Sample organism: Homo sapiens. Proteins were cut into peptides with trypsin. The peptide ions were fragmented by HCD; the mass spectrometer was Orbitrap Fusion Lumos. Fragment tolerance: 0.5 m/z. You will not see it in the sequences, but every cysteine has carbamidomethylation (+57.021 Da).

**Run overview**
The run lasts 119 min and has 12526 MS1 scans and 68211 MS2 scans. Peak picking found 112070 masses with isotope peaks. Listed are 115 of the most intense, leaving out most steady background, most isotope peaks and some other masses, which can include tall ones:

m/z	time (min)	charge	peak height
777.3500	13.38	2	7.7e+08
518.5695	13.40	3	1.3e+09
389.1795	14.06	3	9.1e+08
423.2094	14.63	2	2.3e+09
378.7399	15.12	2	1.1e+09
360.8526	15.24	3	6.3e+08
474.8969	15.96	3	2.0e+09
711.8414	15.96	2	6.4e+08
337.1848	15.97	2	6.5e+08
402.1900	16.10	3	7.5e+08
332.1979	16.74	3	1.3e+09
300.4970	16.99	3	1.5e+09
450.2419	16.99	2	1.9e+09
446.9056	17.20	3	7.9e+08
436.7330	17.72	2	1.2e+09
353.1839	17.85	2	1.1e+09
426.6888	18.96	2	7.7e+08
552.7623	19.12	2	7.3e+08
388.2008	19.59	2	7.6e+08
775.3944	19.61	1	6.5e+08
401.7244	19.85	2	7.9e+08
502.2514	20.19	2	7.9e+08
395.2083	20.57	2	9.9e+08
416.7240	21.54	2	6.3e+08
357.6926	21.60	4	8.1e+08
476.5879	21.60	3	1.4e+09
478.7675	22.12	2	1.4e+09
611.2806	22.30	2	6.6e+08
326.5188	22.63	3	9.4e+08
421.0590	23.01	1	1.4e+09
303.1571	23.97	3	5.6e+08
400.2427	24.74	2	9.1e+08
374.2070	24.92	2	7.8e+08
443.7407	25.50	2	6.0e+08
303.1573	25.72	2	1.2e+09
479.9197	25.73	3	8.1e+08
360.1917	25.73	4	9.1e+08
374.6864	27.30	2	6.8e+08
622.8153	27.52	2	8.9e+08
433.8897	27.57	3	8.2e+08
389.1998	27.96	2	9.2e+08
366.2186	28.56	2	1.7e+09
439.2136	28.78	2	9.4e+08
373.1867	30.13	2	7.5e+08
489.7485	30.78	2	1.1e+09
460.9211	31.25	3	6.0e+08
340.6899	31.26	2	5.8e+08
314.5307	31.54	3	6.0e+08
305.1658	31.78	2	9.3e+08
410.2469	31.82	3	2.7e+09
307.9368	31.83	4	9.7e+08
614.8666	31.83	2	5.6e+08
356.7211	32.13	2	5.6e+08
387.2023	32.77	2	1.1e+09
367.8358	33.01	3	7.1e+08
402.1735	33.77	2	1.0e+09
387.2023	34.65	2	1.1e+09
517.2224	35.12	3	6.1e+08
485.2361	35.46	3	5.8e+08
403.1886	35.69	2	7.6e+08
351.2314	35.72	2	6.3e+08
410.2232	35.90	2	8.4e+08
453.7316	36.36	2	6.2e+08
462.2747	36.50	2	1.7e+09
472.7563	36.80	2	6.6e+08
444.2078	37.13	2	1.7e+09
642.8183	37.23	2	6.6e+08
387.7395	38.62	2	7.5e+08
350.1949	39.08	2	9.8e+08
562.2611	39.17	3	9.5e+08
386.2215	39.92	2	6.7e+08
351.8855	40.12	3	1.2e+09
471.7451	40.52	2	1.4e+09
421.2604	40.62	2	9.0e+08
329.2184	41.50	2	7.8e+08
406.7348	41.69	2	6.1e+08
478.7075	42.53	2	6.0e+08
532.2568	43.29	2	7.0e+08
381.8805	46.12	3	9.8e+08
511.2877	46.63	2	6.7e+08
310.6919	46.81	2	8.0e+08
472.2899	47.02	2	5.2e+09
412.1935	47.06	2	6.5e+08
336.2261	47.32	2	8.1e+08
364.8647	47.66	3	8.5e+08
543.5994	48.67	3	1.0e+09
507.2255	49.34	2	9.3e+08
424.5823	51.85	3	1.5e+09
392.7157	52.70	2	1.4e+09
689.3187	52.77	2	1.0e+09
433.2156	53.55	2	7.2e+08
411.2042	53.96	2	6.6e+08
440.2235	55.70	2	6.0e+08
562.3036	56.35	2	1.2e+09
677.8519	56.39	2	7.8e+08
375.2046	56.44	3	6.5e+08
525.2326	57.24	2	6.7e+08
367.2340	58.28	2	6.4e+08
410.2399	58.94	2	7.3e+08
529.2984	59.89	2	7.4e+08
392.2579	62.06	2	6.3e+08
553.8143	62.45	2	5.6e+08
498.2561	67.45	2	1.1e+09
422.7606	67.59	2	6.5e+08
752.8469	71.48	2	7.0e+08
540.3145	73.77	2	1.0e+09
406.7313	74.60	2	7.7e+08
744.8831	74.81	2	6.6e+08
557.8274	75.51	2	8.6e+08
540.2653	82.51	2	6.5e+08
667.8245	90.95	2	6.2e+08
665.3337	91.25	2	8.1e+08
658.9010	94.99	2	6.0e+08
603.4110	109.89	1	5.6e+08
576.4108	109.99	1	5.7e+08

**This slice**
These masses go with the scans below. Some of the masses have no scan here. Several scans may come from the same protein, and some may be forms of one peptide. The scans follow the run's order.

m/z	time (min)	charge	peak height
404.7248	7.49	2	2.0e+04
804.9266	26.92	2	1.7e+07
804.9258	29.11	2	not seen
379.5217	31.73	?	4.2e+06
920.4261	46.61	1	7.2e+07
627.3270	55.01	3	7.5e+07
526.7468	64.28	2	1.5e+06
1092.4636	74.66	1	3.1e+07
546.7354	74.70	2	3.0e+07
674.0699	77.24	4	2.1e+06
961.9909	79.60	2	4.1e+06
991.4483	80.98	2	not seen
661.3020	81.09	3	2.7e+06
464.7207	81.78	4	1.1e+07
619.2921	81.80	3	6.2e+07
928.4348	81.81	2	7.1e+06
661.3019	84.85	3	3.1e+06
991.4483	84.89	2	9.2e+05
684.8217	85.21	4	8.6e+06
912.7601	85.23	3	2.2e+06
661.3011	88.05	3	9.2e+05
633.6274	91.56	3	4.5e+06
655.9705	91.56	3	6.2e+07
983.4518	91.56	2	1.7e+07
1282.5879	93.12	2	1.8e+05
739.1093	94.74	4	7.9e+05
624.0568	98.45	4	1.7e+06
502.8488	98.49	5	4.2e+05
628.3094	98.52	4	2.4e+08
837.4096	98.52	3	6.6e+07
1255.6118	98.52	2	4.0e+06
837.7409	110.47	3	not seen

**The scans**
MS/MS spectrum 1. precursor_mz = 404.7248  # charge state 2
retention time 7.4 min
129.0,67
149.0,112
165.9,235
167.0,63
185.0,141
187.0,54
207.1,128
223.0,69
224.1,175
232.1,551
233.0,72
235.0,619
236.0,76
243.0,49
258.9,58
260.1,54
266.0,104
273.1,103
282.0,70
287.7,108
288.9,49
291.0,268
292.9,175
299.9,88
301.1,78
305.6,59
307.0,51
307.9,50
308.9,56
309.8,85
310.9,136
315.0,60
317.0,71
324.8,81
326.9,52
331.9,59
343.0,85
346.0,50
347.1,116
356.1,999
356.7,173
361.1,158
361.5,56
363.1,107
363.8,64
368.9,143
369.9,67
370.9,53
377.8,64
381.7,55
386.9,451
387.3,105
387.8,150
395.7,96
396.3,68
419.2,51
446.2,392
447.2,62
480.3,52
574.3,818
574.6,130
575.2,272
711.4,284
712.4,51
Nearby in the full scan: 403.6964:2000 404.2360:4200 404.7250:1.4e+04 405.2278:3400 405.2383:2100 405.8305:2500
Ion assignments:
232.1	y2
347.1	y3
446.2	y4
574.3	y5
287.7	y5^2
711.4	y6
356.1	y6^2
235.0	b2
363.1	b3
207.1	a2
395.7	prec-18^2
447.2	y4 13C
712.4	y6 13C
Plausible peptides:
* PHKVDGR, highly likely, 95%
From: Heterogeneous nuclear ribonucleoprotein A1 (HNRNPA1, P09651) (or a close relative)

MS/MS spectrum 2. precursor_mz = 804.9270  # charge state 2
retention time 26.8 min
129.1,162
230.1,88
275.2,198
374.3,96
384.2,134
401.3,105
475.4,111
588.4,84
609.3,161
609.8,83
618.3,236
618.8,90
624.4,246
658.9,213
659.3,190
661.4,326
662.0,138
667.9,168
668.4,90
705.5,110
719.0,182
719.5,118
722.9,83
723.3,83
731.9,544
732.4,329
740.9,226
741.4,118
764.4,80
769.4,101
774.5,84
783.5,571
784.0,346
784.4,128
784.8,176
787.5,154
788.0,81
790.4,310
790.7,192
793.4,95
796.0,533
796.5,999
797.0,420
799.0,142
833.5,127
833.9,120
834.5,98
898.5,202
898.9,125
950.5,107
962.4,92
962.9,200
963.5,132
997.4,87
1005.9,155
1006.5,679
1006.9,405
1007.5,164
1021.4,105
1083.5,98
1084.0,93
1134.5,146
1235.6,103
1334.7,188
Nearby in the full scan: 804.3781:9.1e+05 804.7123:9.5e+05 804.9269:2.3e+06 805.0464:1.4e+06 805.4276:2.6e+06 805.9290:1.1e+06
Ion assignments:
275.2	y2
374.3	y3
475.4	y4
588.4	y5
950.5	y9
661.4	y12^2
719.0	y13^2
659.3	b5
1021.4	b9
1134.5	b10
1235.6	b11
1334.7	b12
731.9	b13^2
129.1	y1-18
618.3	b11^2 or y11^2
796.0	prec-18^2
Plausible peptides:
* (carb)-EDSQRPGAHLTVKK, more likely than not, 80%
From: Heterogeneous nuclear ribonucleoprotein A1 (HNRNPA1, P09651) (or a close relative), if the peptide is right

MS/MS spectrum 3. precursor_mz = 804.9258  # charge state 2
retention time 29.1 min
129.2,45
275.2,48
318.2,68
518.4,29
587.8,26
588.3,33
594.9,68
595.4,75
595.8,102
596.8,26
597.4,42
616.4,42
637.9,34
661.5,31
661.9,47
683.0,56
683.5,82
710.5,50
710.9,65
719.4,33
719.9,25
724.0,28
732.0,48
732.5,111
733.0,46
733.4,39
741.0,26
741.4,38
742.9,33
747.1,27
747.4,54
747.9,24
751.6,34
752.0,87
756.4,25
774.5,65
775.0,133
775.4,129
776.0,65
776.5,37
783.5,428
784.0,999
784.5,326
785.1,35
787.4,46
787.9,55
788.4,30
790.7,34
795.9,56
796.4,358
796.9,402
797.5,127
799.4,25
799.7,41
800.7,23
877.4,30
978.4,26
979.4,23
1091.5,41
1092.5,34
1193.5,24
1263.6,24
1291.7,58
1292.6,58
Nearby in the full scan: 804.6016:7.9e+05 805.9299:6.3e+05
Ion assignments:
318.2	y2
518.4	y4
683.0	y12^2
616.4	b5
978.4	b9
1091.5	b10
1291.7	b12
129.2	y1-18
588.3	a5
1263.6	a12
795.9	prec-18^2
1092.5	b10 13C
1292.6	b12 13C
Plausible peptides:
* EDSQRPGAHLTVK(carb)K, less likely, 35%
From: Heterogeneous nuclear ribonucleoprotein A1 (HNRNPA1, P09651) (or a close relative), if the peptide is right

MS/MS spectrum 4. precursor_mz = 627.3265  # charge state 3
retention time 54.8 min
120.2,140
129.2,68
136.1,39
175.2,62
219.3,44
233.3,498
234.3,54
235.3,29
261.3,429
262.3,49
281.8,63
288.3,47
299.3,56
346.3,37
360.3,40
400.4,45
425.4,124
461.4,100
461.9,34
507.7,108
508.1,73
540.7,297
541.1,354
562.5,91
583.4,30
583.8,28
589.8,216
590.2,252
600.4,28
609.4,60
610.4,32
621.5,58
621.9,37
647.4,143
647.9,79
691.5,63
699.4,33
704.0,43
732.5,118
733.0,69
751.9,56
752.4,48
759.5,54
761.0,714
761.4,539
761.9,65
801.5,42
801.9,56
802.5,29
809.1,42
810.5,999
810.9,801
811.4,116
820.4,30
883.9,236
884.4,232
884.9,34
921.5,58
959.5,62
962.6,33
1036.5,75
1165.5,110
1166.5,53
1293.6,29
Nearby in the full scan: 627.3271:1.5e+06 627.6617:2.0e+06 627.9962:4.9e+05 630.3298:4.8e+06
Ion assignments:
175.2	y1
288.3	y2
425.4	y3
562.5	y4
281.8	y4^2
691.5	y5
820.4	y6
921.5	y7
461.4	y7^2
1036.5	y8
1165.5	y9
583.4	y9^2
1293.6	y10
647.4	y10^2
704.0	y11^2
732.5	y12^2
761.0	y13^2
507.7	y13^3
810.5	y14^2
540.7	y14^3
883.9	y15^2
589.8	y15^3
261.3	b2
360.3	b3
959.5	b9
233.3	a2
621.5	prec-18^3
120.2	imm(F)
1166.5	y9 13C
Plausible peptides:
* IFVGGIKEDTEEHHLR, about even, 50%
* LFVGGIKEDTEEHHLR, about even, 50%
Leucine and isoleucine cannot be told apart here.
From: Heterogeneous nuclear ribonucleoprotein A1 (HNRNPA1, P09651) (or a close relative)

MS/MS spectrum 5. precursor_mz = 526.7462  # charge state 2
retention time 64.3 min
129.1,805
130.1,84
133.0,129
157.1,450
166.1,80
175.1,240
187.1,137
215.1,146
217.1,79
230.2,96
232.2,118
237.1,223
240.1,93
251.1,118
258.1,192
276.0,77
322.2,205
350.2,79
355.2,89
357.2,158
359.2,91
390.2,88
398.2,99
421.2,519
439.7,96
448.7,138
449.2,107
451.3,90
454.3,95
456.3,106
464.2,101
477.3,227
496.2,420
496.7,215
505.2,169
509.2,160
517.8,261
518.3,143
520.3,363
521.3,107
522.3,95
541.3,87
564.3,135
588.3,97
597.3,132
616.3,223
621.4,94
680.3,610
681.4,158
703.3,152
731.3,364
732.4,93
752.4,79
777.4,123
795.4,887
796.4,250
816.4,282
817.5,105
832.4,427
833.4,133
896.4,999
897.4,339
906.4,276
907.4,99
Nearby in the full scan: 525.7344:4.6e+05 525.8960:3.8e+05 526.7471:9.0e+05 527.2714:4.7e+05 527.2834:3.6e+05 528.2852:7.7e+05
Ion assignments:
175.1	y1
322.2	y2
421.2	y3
520.3	y4
680.3	y5
795.4	y6
398.2	y6^2
896.4	y7
448.7	y7^2
157.1	b1
258.1	b2
731.3	b6
777.4	y6-18
240.1	b2-18
355.2	b3-18
129.1	a1
230.2	a2
505.2	a4
517.8	prec-18^2
521.3	y4 13C
681.4	y5 13C
732.4	b6 13C
796.4	y6 13C
897.4	y7 13C
Plausible peptides:
* (carb)-LTDCVVM(ox)R, highly likely, 85%
From: Heterogeneous nuclear ribonucleoprotein A1 (HNRNPA1, P09651) (or a close relative)

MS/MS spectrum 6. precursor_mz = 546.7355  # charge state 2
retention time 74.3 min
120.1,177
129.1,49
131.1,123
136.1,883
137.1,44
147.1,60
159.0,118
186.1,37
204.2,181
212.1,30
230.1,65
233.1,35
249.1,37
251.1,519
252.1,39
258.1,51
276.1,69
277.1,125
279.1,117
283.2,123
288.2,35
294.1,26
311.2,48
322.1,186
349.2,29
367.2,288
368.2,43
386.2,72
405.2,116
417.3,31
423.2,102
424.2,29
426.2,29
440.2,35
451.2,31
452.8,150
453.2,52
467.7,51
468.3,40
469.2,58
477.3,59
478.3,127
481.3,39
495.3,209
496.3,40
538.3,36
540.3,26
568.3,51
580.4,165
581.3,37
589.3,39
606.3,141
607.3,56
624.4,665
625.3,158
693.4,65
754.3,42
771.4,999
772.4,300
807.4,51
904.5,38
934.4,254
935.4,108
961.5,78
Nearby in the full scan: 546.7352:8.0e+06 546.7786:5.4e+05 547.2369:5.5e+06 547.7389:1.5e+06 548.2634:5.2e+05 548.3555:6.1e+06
Ion assignments:
147.1	y1
204.2	y2
367.2	y3
495.3	y4
624.4	y5
771.4	y6
386.2	y6^2
934.4	y7
467.7	y7^2
159.0	b1
322.1	b2
469.2	b3
129.1	y1-18
186.1	y2-18
349.2	y3-18
477.3	y4-18
478.3	y4-17
606.3	y5-18
754.3	y6-17
451.2	b3-18
580.4	b4-18
131.1	a1
294.1	a2
120.1	imm(F)
136.1	imm(Y)
368.2	y3 13C
496.3	y4 13C
581.3	b4-18 13C
625.3	y5 13C
772.4	y6 13C
935.4	y7 13C
Plausible peptides:
* (carb)-DYFEQYGK, highly likely, 85%
From: Heterogeneous nuclear ribonucleoprotein A1 (HNRNPA1, P09651) (or a close relative)

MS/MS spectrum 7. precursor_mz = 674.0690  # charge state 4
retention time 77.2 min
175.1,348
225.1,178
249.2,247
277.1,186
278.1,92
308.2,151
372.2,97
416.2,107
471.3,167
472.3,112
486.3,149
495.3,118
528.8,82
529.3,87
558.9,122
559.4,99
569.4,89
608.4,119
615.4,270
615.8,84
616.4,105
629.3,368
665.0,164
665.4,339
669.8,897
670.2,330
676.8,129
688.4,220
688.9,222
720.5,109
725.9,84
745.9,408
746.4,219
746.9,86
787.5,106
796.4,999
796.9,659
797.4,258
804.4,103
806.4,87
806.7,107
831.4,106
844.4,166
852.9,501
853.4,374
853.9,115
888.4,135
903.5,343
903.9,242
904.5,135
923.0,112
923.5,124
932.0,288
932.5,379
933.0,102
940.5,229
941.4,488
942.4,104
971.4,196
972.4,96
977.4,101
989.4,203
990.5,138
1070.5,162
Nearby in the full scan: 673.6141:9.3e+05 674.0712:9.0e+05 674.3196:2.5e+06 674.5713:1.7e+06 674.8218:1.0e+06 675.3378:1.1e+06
Ion assignments:
175.1	y1
615.4	y5
308.2	y5^2
558.9	y9^2
608.4	y10^2
688.4	y11^2
745.9	y12^2
796.4	y13^2
852.9	y14^2
903.5	y15^2
932.0	y16^2
225.1	b2
372.2	b3
629.3	b5
831.4	b6
416.2	b6^2
888.4	b7
989.4	b8
495.3	b8^2
971.4	b8-18
669.8	prec-18^4
972.4	b8-18 13C
990.5	b8 13C
Plausible peptides:
* SHFEQW(ox)GTLTDCVVMRDPNTKR, highly likely, 90%
From: Heterogeneous nuclear ribonucleoprotein A1 (HNRNPA1, P09651) (or a close relative)

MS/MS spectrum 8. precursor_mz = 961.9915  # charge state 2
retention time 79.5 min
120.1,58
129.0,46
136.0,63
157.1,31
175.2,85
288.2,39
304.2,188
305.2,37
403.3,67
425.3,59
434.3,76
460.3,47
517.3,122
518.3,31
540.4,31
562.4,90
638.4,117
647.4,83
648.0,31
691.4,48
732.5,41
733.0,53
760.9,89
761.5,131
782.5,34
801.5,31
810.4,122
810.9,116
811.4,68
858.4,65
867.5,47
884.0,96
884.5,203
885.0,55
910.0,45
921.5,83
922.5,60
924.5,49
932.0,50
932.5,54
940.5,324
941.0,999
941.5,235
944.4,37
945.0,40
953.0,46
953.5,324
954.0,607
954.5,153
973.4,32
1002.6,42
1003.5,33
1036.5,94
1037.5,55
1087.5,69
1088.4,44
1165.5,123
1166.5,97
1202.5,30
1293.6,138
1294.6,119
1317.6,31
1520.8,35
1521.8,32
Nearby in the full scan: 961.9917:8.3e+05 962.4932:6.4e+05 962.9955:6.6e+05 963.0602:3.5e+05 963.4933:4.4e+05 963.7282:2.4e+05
Ion assignments:
175.2	y1
288.2	y2
425.3	y3
562.4	y4
691.4	y5
921.5	y7
1036.5	y8
1165.5	y9
1293.6	y10
647.4	y10^2
732.5	y12^2
1520.8	y13
760.9	y13^2
810.4	y14^2
884.0	y15^2
304.2	b2
403.3	b3
460.3	b4
517.3	b5
1002.6	b9
638.4	y10-18^2
801.5	y14-18^2
129.0	a1
953.0	prec-18^2
120.1	imm(F)
518.3	b5 13C
922.5	y7 13C
1003.5	b9 13C
1037.5	y8 13C
1166.5	y9 13C
1294.6	y10 13C
1521.8	y13 13C
Plausible peptides:
* (carb)-IFVGGIKEDTEEHHLR, about even, 45%
* (carb)-LFVGGIKEDTEEHHLR, about even, 45%
Leucine and isoleucine cannot be told apart here.
From: Heterogeneous nuclear ribonucleoprotein A1 (HNRNPA1, P09651) (or a close relative)

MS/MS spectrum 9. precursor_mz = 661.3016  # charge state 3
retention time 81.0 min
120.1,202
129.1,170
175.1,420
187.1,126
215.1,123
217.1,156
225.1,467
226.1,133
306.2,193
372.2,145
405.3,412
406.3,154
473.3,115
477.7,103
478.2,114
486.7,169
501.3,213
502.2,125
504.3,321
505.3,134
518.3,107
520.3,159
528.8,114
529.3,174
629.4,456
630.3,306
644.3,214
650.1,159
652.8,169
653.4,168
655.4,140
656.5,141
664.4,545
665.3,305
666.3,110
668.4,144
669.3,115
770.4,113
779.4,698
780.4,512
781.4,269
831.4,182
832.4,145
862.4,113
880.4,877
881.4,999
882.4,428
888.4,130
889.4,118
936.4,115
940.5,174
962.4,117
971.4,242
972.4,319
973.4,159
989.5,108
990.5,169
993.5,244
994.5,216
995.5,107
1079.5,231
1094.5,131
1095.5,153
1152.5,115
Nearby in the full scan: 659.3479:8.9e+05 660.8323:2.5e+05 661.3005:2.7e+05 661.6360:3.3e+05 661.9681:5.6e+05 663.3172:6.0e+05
Relative to scan 7, this peptide measures about 711.36 Da lighter. Shared peaks include scan 7's b2, b3, b5, b6, b7, b8 and y1.
Ion assignments:
175.1	y1
306.2	y2
405.3	y3
504.3	y4
664.4	y5
779.4	y6
880.4	y7
993.5	y8
1094.5	y9
225.1	b2
372.2	b3
501.3	b4
629.4	b5
831.4	b6
888.4	b7
989.5	b8
862.4	y7-18
668.4	y11-18^2
971.4	b8-18
473.3	a4
655.4	prec-18^3
120.1	imm(F)
406.3	y3 13C
505.3	y4 13C
665.3	y5 13C
Plausible peptides:
* SHFEQW(ox)GTLTDCVVMR, more likely than not, 75%
From: Heterogeneous nuclear ribonucleoprotein A1 (HNRNPA1, P09651) (or a close relative), if the peptide is right

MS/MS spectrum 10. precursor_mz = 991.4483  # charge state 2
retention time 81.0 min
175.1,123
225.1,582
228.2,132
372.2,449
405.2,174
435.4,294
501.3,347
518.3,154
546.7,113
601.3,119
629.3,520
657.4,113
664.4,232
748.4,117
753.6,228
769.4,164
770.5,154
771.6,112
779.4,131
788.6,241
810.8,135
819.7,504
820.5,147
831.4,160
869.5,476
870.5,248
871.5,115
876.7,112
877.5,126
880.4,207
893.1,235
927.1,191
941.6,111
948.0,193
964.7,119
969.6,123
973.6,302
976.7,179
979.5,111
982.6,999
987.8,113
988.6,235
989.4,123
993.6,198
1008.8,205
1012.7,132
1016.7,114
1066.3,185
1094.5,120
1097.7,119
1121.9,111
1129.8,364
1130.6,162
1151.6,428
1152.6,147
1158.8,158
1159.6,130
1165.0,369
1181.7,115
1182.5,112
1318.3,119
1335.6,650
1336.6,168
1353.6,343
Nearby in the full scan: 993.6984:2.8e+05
Relative to scan 7, this peptide measures about 711.36 Da lighter. Recurring here: that scan's b2, b3, b5, b6 and y1.
Ion assignments:
175.1	y1
405.2	y3
664.4	y5
779.4	y6
880.4	y7
993.6	y8
1094.5	y9
1151.6	y10
1353.6	y11
948.0	y15^2
225.1	b2
372.2	b3
501.3	b4
629.3	b5
831.4	b6
601.3	a5
982.6	prec-18^2
1152.6	y10 13C
Plausible peptides:
* SHFEQW(ox)GTLTDCVVMR, highly likely, 90%
From: Heterogeneous nuclear ribonucleoprotein A1 (HNRNPA1, P09651) (or a close relative)

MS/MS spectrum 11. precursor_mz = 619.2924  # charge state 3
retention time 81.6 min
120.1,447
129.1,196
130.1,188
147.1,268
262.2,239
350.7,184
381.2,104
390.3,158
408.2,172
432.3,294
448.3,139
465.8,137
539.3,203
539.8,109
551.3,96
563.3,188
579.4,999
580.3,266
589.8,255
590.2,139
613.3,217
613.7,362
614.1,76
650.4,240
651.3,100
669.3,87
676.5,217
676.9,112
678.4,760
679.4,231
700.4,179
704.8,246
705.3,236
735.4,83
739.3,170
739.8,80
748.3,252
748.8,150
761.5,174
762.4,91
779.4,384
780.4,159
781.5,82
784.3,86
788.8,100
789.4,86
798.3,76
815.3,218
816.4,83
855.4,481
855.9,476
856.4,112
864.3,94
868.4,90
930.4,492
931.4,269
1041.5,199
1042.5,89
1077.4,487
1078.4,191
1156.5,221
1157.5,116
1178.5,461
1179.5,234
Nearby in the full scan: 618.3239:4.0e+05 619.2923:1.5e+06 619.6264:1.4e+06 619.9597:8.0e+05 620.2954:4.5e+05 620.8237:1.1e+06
Ion assignments:
147.1	y1
262.2	y2
448.3	y4
563.3	y5
700.4	y6
350.7	y6^2
815.3	y7
408.2	y7^2
930.4	y8
465.8	y8^2
1077.4	y9
539.3	y9^2
1178.5	y10
589.8	y10^2
432.3	b4
678.4	b6
779.4	b7
390.3	b7^2
1041.5	b9
1156.5	b10
704.8	b12^2
855.4	b15^2
761.5	b7-18
788.8	b14-18^2
551.3	a5
129.1	a1 or y1-18
739.3	b13-18^2 or y13-18^2
748.3	y13^2 or b13^2
613.7	prec-18^3
120.1	imm(F)
679.4	b6 13C
780.4	b7 13C
816.4	y7 13C
931.4	y8 13C
1042.5	b9 13C
1078.4	y9 13C
1157.5	b10 13C
1179.5	y10 13C
Plausible peptides:
* RGFAFVTFDDHDSVDK, almost certain, 99%
From: Heterogeneous nuclear ribonucleoprotein A1 (HNRNPA1, P09651) (or a close relative)

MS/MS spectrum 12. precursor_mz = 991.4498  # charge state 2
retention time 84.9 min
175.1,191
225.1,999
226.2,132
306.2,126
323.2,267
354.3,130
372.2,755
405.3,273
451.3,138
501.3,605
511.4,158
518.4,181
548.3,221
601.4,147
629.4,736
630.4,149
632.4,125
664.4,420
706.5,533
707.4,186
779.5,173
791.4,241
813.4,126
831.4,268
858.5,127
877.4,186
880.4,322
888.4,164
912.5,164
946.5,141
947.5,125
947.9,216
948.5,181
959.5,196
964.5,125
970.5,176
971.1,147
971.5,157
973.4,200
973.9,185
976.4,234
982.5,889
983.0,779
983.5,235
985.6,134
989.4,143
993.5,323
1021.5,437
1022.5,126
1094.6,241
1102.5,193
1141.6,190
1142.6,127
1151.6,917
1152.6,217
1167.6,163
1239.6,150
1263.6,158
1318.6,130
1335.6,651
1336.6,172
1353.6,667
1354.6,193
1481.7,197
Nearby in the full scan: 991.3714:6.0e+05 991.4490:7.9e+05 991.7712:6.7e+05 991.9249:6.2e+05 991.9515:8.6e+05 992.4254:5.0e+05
Same precursor as scan 10, but 4 min later. The peaks in common include that scan's y5, y6, y7, y8, y9, y10, y11 and y15^2.
Ion assignments:
175.1	y1
306.2	y2
405.3	y3
664.4	y5
779.5	y6
880.4	y7
993.5	y8
1094.6	y9
1151.6	y10
1353.6	y11
1481.7	y12
947.9	y15^2
225.1	b2
372.2	b3
501.3	b4
629.4	b5
831.4	b6
888.4	b7
989.4	b8
1102.5	b9
1318.6	b11
354.3	b3-18
813.4	b6-18
601.4	a5
982.5	prec-18^2
630.4	b5 13C
1152.6	y10 13C
1354.6	y11 13C
Plausible peptides:
* SHFEQW(ox)GTLTDCVVMR, highly likely, 90%
From: Heterogeneous nuclear ribonucleoprotein A1 (HNRNPA1, P09651) (or a close relative)

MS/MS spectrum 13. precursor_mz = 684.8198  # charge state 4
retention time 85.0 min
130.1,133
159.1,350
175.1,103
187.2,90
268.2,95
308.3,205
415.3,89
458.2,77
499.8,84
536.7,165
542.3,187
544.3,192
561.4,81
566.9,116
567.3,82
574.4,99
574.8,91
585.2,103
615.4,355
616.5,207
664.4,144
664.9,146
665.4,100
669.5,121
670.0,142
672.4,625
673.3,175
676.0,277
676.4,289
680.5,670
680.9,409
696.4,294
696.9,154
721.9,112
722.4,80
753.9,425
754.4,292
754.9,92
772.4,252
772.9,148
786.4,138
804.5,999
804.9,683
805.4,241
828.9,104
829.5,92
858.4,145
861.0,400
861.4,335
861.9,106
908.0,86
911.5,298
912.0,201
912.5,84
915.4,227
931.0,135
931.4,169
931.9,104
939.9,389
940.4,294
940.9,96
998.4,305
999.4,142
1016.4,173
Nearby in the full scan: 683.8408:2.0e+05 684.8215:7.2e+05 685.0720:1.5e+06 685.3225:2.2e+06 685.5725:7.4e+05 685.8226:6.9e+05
Against scan 7, the neutral mass is about 43.00 Da heavier. Recurring here: scan 7's y1, y5 and y5^2. Moved by the same mass: that scan's b2 to 268.2, b3 to 415.3, b5 to 672.4.
Ion assignments:
175.1	y1
615.4	y5
308.3	y5^2
566.9	y9^2
696.4	y11^2
804.5	y13^2
861.0	y14^2
911.5	y15^2
939.9	y16^2
268.2	b2
415.3	b3
544.3	b4
672.4	b5
858.4	b6
915.4	b7
458.2	b7^2
1016.4	b8
998.4	b8-18
680.5	prec-18^4
159.1	imm(W)
999.4	b8-18 13C
Plausible peptides:
* (carb)-SHFEQWGTLTDCVVM(ox)RDPNTKR, more likely than not, 80%
From: Heterogeneous nuclear ribonucleoprotein A1 (HNRNPA1, P09651) (or a close relative), if the peptide is right

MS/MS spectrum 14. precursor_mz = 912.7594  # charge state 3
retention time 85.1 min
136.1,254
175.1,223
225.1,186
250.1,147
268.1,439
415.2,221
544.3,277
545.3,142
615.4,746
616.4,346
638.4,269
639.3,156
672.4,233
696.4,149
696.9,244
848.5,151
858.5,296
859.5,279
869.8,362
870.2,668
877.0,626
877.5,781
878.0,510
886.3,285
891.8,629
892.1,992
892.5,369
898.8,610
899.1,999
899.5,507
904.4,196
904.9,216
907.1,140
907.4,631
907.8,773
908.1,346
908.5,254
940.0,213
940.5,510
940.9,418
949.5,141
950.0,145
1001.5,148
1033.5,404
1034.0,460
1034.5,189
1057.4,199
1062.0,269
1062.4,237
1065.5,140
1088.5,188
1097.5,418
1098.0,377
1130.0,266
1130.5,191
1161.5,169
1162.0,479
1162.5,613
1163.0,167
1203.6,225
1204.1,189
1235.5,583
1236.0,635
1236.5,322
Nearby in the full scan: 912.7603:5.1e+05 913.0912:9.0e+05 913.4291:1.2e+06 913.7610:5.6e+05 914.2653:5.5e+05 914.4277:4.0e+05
Relative to scan 7, this peptide measures about 43.01 Da heavier. Recurring here: scan 7's y1 and y5. Moved by the same mass: scan 7's b2 to 268.1, b3 to 415.2, b5 to 672.4.
Ion assignments:
175.1	y1
615.4	y5
886.3	y7
1033.5	y8
696.4	y11^2
940.0	y16^2
1162.0	y19^2
1235.5	y20^2
869.8	y21^3
268.1	b2
415.2	b3
544.3	b4
672.4	b5
858.5	b6
1062.0	b17^2
250.1	b2-18
907.1	prec-18^3
616.4	y5 13C
Plausible peptides:
* (carb)-SHFEQWGTLTDCVVM(ox)RDPNTKR, highly likely, 85%
From: Heterogeneous nuclear ribonucleoprotein A1 (HNRNPA1, P09651) (or a close relative)

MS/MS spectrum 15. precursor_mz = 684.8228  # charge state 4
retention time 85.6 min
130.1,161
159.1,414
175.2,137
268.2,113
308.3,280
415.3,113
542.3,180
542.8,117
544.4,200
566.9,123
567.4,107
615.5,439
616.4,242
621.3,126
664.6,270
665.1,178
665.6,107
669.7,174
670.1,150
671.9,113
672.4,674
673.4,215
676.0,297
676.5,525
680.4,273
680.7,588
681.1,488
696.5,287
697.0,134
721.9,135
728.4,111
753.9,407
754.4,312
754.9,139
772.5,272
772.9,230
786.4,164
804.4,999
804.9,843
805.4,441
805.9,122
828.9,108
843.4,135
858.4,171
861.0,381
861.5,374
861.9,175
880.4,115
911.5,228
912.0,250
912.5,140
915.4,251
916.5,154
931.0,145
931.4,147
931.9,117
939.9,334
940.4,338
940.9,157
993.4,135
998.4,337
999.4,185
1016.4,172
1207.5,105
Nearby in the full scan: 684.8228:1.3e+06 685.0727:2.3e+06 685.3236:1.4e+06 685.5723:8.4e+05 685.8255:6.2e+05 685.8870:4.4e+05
The same neutral mass as scan 14, in a different charge state and at about the same time. The peaks in common include that scan's b3, b4, b5, b6, y1, y5, y11^2 and y16^2.
Ion assignments:
175.2	y1
615.5	y5
308.3	y5^2
566.9	y9^2
696.5	y11^2
804.4	y13^2
861.0	y14^2
911.5	y15^2
940.4	y16^2
268.2	b2
415.3	b3
544.4	b4
672.4	b5
858.4	b6
915.4	b7
1016.4	b8
998.4	b8-18
664.6	b11-18^2
680.7	prec-18^4
159.1	imm(W)
916.5	b7 13C
999.4	b8-18 13C
Plausible peptides:
* (carb)-SHFEQWGTLTDCVVM(ox)RDPNTKR, more likely than not, 75%
From: Heterogeneous nuclear ribonucleoprotein A1 (HNRNPA1, P09651) (or a close relative), if the peptide is right

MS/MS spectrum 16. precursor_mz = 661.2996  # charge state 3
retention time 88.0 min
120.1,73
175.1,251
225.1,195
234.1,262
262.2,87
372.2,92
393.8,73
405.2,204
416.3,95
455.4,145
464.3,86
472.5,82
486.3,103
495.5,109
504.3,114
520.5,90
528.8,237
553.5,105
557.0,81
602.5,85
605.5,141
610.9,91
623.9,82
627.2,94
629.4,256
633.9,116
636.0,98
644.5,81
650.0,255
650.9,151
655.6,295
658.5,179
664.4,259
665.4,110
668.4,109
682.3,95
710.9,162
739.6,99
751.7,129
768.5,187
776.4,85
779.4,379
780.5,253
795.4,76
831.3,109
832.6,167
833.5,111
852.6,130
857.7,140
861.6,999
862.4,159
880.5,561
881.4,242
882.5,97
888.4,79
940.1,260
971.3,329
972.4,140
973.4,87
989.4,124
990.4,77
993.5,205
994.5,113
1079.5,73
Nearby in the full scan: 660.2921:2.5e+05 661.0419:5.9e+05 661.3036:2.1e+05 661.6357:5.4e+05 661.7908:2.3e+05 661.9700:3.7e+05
Same neutral mass as scan 10, in a different charge state, but 7 min later. Shared peaks include scan 10's b5, b6, y1, y3, y5, y6, y7 and y8.
Ion assignments:
175.1	y1
405.2	y3
504.3	y4
664.4	y5
779.4	y6
880.5	y7
993.5	y8
225.1	b2
372.2	b3
629.4	b5
831.3	b6
416.3	b6^2
888.4	b7
989.4	b8
495.5	b8^2
602.5	b10^2
486.3	y4-18 or b8-18^2
655.6	prec-18^3
120.1	imm(F)
665.4	y5 13C
881.4	y7 13C
990.4	b8 13C
994.5	y8 13C
Plausible peptides:
* SHFEQW(ox)GTLTDCVVMR, highly likely, 90%
From: Heterogeneous nuclear ribonucleoprotein A1 (HNRNPA1, P09651) (or a close relative)

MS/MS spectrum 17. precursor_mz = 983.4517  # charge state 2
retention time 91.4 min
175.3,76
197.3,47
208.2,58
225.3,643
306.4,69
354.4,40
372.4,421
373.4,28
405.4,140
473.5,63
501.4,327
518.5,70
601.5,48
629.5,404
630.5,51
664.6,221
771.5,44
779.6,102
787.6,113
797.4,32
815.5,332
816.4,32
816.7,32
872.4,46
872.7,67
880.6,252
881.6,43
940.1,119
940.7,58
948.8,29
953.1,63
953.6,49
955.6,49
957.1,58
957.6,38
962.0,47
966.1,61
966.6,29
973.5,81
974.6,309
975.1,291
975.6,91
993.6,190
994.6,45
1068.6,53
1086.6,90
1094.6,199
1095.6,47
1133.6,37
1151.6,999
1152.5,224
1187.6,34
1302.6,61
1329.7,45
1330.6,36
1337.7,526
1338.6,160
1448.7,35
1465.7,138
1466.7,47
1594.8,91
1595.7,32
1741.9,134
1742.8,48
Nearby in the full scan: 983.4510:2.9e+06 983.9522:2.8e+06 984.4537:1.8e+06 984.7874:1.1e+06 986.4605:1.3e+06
Against scan 16, the neutral mass is about 15.99 Da lighter. Shared peaks include scan 16's b3, b5, y1, y3, y5, y6, y7 and y8. Moved by the same mass: scan 16's b6 to 815.5, b7 to 872.7, b8 to 973.5.
Ion assignments:
175.3	y1
306.4	y2
405.4	y3
664.6	y5
779.6	y6
880.6	y7
993.6	y8
1094.6	y9
1151.6	y10
1337.7	y11
1465.7	y12
1594.8	y13
1741.9	y14
940.1	y15^2
225.3	b2
372.4	b3
501.4	b4
629.5	b5
815.5	b6
872.7	b7
973.5	b8
1086.6	b9
1187.6	b10
1302.6	b11
1133.6	y10-18
1448.7	y12-17
208.2	b2-17
354.4	b3-18
797.4	b6-18
955.6	b8-18
1068.6	b9-18
197.3	a2
473.5	a4
601.5	a5
787.6	a6
974.6	prec-18^2
373.4	b3 13C
630.5	b5 13C
816.4	b6 13C
881.6	y7 13C
994.6	y8 13C
1095.6	y9 13C
1152.5	y10 13C
1338.6	y11 13C
1466.7	y12 13C
1595.7	y13 13C
1742.8	y14 13C
Plausible peptides:
* SHFEQWGTLTDCVVMR, almost certain, 99%
From: Heterogeneous nuclear ribonucleoprotein A1 (HNRNPA1, P09651) (or a close relative)

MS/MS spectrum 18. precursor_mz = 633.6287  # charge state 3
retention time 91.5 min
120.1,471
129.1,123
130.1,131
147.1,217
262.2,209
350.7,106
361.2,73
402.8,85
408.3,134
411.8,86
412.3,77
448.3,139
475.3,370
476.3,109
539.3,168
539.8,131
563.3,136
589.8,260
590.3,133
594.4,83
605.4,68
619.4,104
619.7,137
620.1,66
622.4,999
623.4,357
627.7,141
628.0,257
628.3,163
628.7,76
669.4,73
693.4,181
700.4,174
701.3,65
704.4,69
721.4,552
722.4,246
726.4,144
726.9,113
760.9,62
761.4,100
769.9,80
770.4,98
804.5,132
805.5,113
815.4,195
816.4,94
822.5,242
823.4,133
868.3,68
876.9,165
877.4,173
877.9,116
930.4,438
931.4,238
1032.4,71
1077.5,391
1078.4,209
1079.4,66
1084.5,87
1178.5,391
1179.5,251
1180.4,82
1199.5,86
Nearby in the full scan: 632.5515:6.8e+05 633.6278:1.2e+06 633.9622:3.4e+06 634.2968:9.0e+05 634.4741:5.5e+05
Ion assignments: none made
Plausible peptides: not identified

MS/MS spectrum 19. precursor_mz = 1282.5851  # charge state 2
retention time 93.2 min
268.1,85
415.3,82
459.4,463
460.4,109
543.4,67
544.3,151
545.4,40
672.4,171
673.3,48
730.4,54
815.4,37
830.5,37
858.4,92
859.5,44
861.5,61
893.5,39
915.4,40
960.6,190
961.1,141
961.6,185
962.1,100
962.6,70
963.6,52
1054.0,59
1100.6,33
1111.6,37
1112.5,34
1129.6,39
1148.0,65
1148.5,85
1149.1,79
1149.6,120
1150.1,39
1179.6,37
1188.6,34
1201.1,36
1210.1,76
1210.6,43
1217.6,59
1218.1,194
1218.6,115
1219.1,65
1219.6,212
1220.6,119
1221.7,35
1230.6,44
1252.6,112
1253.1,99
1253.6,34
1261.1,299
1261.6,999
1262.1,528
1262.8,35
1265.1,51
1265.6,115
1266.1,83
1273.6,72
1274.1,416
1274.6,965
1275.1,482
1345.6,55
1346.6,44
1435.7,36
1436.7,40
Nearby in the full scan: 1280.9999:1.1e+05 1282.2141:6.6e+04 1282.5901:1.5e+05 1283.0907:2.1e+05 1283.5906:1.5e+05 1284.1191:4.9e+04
Compared with scan 14, the neutral mass is about 172.10 Da lighter. The peaks in common include that scan's b2, b3, b4, b5 and b6. Shifted by that mass, divided by the ion's charge: that scan's y8 to 861.5 (y7 here), y20^2 to 1149.1 (y19^2 here).
Ion assignments:
459.4	y4
730.4	y6
861.5	y7
960.6	y8
1219.6	y10
1435.7	y12
1149.1	y19^2
1217.6	y20^2
268.1	b2
415.3	b3
544.3	b4
672.4	b5
858.4	b6
915.4	b7
1129.6	b9
1230.6	b10
1345.6	b11
1111.6	b9-18
830.5	a6
460.4	y4 13C
545.4	b4 13C
673.3	b5 13C
859.5	b6 13C
1220.6	y10 13C
1346.6	b11 13C
1436.7	y12 13C
Plausible peptides:
* (carb)-SHFEQWGTLTDCVVMRDPNTK, more likely than not, 80%
From: Heterogeneous nuclear ribonucleoprotein A1 (HNRNPA1, P09651) (or a close relative), if the peptide is right

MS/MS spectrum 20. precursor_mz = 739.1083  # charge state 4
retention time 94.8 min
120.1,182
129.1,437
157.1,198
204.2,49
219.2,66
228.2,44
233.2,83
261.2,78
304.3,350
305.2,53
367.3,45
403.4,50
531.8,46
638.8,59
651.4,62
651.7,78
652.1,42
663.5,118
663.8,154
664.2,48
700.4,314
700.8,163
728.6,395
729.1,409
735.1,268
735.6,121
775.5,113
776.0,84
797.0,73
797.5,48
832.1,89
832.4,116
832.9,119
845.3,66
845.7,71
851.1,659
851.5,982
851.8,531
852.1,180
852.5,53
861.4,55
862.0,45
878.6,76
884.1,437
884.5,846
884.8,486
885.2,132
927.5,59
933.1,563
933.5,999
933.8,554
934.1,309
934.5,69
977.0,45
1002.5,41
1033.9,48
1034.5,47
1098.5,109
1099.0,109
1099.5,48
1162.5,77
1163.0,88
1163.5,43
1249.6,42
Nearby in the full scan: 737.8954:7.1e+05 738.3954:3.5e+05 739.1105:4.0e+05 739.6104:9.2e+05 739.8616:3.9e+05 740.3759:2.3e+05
Ion assignments:
204.2	y2
367.3	y3
797.0	y12^2
531.8	y12^3
861.4	y13^2
1033.9	y16^2
1098.5	y17^2
1163.0	y18^2
775.5	y18^3
832.4	y20^3
851.5	y21^3
884.5	y22^3
933.5	y23^3
157.1	b1
304.3	b2
403.4	b3
1002.5	b9
129.1	a1 or y1-18
728.6	b18^3 or y11^2
120.1	imm(F)
Plausible peptides:
* (carb)-IFVGGIKEDTEEHHLRDYFEQYGK, highly likely, 85%
From: Heterogeneous nuclear ribonucleoprotein A1 (HNRNPA1, P09651) (or a close relative)

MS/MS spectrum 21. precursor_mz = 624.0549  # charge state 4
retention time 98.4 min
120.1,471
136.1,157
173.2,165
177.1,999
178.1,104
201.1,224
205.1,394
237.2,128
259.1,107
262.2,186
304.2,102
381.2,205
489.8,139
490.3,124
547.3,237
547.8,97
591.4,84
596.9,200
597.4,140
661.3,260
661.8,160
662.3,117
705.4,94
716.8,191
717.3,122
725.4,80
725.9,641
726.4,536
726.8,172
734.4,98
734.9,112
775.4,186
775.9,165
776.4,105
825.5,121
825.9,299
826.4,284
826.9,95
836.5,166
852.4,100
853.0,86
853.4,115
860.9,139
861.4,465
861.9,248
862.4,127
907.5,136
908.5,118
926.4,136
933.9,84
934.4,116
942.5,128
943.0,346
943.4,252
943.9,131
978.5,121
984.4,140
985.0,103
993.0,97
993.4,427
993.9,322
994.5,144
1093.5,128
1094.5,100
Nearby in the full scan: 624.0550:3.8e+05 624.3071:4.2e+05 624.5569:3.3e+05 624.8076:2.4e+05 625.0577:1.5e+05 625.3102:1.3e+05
Ion assignments: none made
Plausible peptides: no reliable match

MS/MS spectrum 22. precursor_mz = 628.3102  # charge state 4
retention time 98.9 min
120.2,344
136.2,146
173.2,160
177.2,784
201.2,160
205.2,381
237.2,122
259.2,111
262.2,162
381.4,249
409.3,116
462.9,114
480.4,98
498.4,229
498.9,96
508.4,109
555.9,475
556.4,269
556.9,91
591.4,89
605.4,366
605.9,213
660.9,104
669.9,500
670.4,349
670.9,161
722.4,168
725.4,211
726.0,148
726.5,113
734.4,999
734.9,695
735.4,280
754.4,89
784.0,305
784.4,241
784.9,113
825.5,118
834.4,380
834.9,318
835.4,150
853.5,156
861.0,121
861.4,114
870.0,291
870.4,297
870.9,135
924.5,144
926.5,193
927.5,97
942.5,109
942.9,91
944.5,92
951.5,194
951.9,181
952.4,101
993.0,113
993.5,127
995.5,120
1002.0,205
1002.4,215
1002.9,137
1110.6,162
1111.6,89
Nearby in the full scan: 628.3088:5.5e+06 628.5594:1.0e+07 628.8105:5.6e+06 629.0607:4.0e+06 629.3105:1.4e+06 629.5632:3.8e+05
Ion assignments:
381.4	y3
722.4	y6
853.5	y7
924.5	y8
462.9	y8^2
995.5	y9
498.4	y9^2
1110.6	y10
555.9	y10^2
605.4	y11^2
669.9	y12^2
734.4	y13^2
784.0	y14^2
834.4	y15^2
870.4	y16^2
951.5	y17^2
1002.4	y18^2
205.2	b2
262.2	b3
409.3	b4
508.4	b5
944.5	b9
754.4	b7-18
926.5	b9-18
177.2	a2
591.4	y5-17 or b6-18
825.5	b8-18 or y15-18^2
120.2	imm(F)
136.2	imm(Y)
927.5	b9-18 13C
1111.6	y10 13C
Plausible peptides:
* GFGFVTYATVEEVDAAMNARPHK, almost certain, 99%
From: Heterogeneous nuclear ribonucleoprotein A1 (HNRNPA1, P09651) (or a close relative)

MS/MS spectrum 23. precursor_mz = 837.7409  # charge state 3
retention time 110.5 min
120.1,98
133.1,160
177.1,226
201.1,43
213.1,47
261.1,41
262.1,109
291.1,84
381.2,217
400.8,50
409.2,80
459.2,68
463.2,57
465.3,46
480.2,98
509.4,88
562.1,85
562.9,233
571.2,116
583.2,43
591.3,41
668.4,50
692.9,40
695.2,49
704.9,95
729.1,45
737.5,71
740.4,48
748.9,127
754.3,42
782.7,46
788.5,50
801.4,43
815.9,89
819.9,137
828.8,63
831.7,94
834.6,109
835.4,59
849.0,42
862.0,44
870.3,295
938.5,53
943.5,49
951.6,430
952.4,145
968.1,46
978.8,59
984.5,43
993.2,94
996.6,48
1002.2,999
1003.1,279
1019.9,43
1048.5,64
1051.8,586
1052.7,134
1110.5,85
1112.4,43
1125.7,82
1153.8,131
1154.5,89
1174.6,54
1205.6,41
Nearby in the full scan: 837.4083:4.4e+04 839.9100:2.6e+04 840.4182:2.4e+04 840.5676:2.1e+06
Ion assignments:
381.2	y3
1110.5	y10
834.6	y15^2
870.3	y16^2
951.6	y17^2
1002.2	y18^2
1051.8	y19^2
1153.8	y21^2
262.1	b3
409.2	b4
993.2	y18-18^2
754.3	b7-18
1154.5	b11-18
177.1	a2
480.2	a5
831.7	prec-18^3
120.1	imm(F)
Plausible peptides:
* GFGFVTYATVEEVDAAMNARPHK selected as M+1, less likely, 30%
* GFGFVTYATVEEVDAAMN(deam)ARPHK, less likely, 10%
From: Heterogeneous nuclear ribonucleoprotein A1 (HNRNPA1, P09651) (or a close relative), if the peptide is right

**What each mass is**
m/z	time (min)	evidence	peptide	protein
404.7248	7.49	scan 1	PHKVDGR	HNRNPA1 (or a close relative)
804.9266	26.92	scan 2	(carb)-EDSQRPGAHLTVKK (uncertain)	HNRNPA1 (or a close relative), if the peptide is right
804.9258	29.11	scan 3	EDSQRPGAHLTVK(carb)K (only a guess)	HNRNPA1 (or a close relative), if the peptide is right
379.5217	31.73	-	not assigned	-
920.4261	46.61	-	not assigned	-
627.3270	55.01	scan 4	IFVGGIKEDTEEHHLR (I or L uncertain)	HNRNPA1 (or a close relative)
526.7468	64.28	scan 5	(carb)-LTDCVVM(ox)R	HNRNPA1 (or a close relative)
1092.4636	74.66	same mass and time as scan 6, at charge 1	(carb)-DYFEQYGK	HNRNPA1 (or a close relative)
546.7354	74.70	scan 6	(carb)-DYFEQYGK	HNRNPA1 (or a close relative)
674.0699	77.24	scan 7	SHFEQW(ox)GTLTDCVVMRDPNTKR	HNRNPA1 (or a close relative)
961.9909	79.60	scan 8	(carb)-IFVGGIKEDTEEHHLR (I or L uncertain)	HNRNPA1 (or a close relative)
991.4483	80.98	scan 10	SHFEQW(ox)GTLTDCVVMR	HNRNPA1 (or a close relative)
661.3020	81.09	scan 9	SHFEQW(ox)GTLTDCVVMR (uncertain)	HNRNPA1 (or a close relative), if the peptide is right
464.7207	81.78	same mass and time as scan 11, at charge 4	RGFAFVTFDDHDSVDK	HNRNPA1 (or a close relative)
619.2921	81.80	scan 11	RGFAFVTFDDHDSVDK	HNRNPA1 (or a close relative)
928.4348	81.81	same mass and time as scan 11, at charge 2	RGFAFVTFDDHDSVDK	HNRNPA1 (or a close relative)
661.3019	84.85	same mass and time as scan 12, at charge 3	SHFEQW(ox)GTLTDCVVMR	HNRNPA1 (or a close relative)
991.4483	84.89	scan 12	SHFEQW(ox)GTLTDCVVMR	HNRNPA1 (or a close relative)
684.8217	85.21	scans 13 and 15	(carb)-SHFEQWGTLTDCVVM(ox)RDPNTKR (uncertain)	HNRNPA1 (or a close relative), if the peptide is right
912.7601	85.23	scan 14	(carb)-SHFEQWGTLTDCVVM(ox)RDPNTKR	HNRNPA1 (or a close relative)
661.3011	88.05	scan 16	SHFEQW(ox)GTLTDCVVMR	HNRNPA1 (or a close relative)
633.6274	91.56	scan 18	not assigned	-
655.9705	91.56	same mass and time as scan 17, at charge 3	SHFEQWGTLTDCVVMR	HNRNPA1 (or a close relative)
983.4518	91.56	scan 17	SHFEQWGTLTDCVVMR	HNRNPA1 (or a close relative)
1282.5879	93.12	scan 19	(carb)-SHFEQWGTLTDCVVMRDPNTK (uncertain)	HNRNPA1 (or a close relative), if the peptide is right
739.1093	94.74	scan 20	(carb)-IFVGGIKEDTEEHHLRDYFEQYGK	HNRNPA1 (or a close relative)
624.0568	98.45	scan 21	not assigned	-
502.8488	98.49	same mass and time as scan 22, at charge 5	GFGFVTYATVEEVDAAMNARPHK	HNRNPA1 (or a close relative)
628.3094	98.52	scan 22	GFGFVTYATVEEVDAAMNARPHK	HNRNPA1 (or a close relative)
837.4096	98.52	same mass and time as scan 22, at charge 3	GFGFVTYATVEEVDAAMNARPHK	HNRNPA1 (or a close relative)
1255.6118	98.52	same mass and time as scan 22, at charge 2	GFGFVTYATVEEVDAAMNARPHK	HNRNPA1 (or a close relative)
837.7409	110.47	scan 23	GFGFVTYATVEEVDAAMNARPHK selected as M+1 (only a guess)	HNRNPA1 (or a close relative), if the peptide is right

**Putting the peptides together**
- Scans 1, 4, 5, 6, 7, 8, 10, 11, 12, 14, 16, 17, 20 and 22: 9 peptides of Heterogeneous nuclear ribonucleoprotein A1 (HNRNPA1, P09651). These scans cover residues 32-53, 56-82, 107-130 and 146-161 of its 372 residues. Each could also come from a close relative. Scans 2, 3, 9, 13, 15, 19 and 23 may belong here too.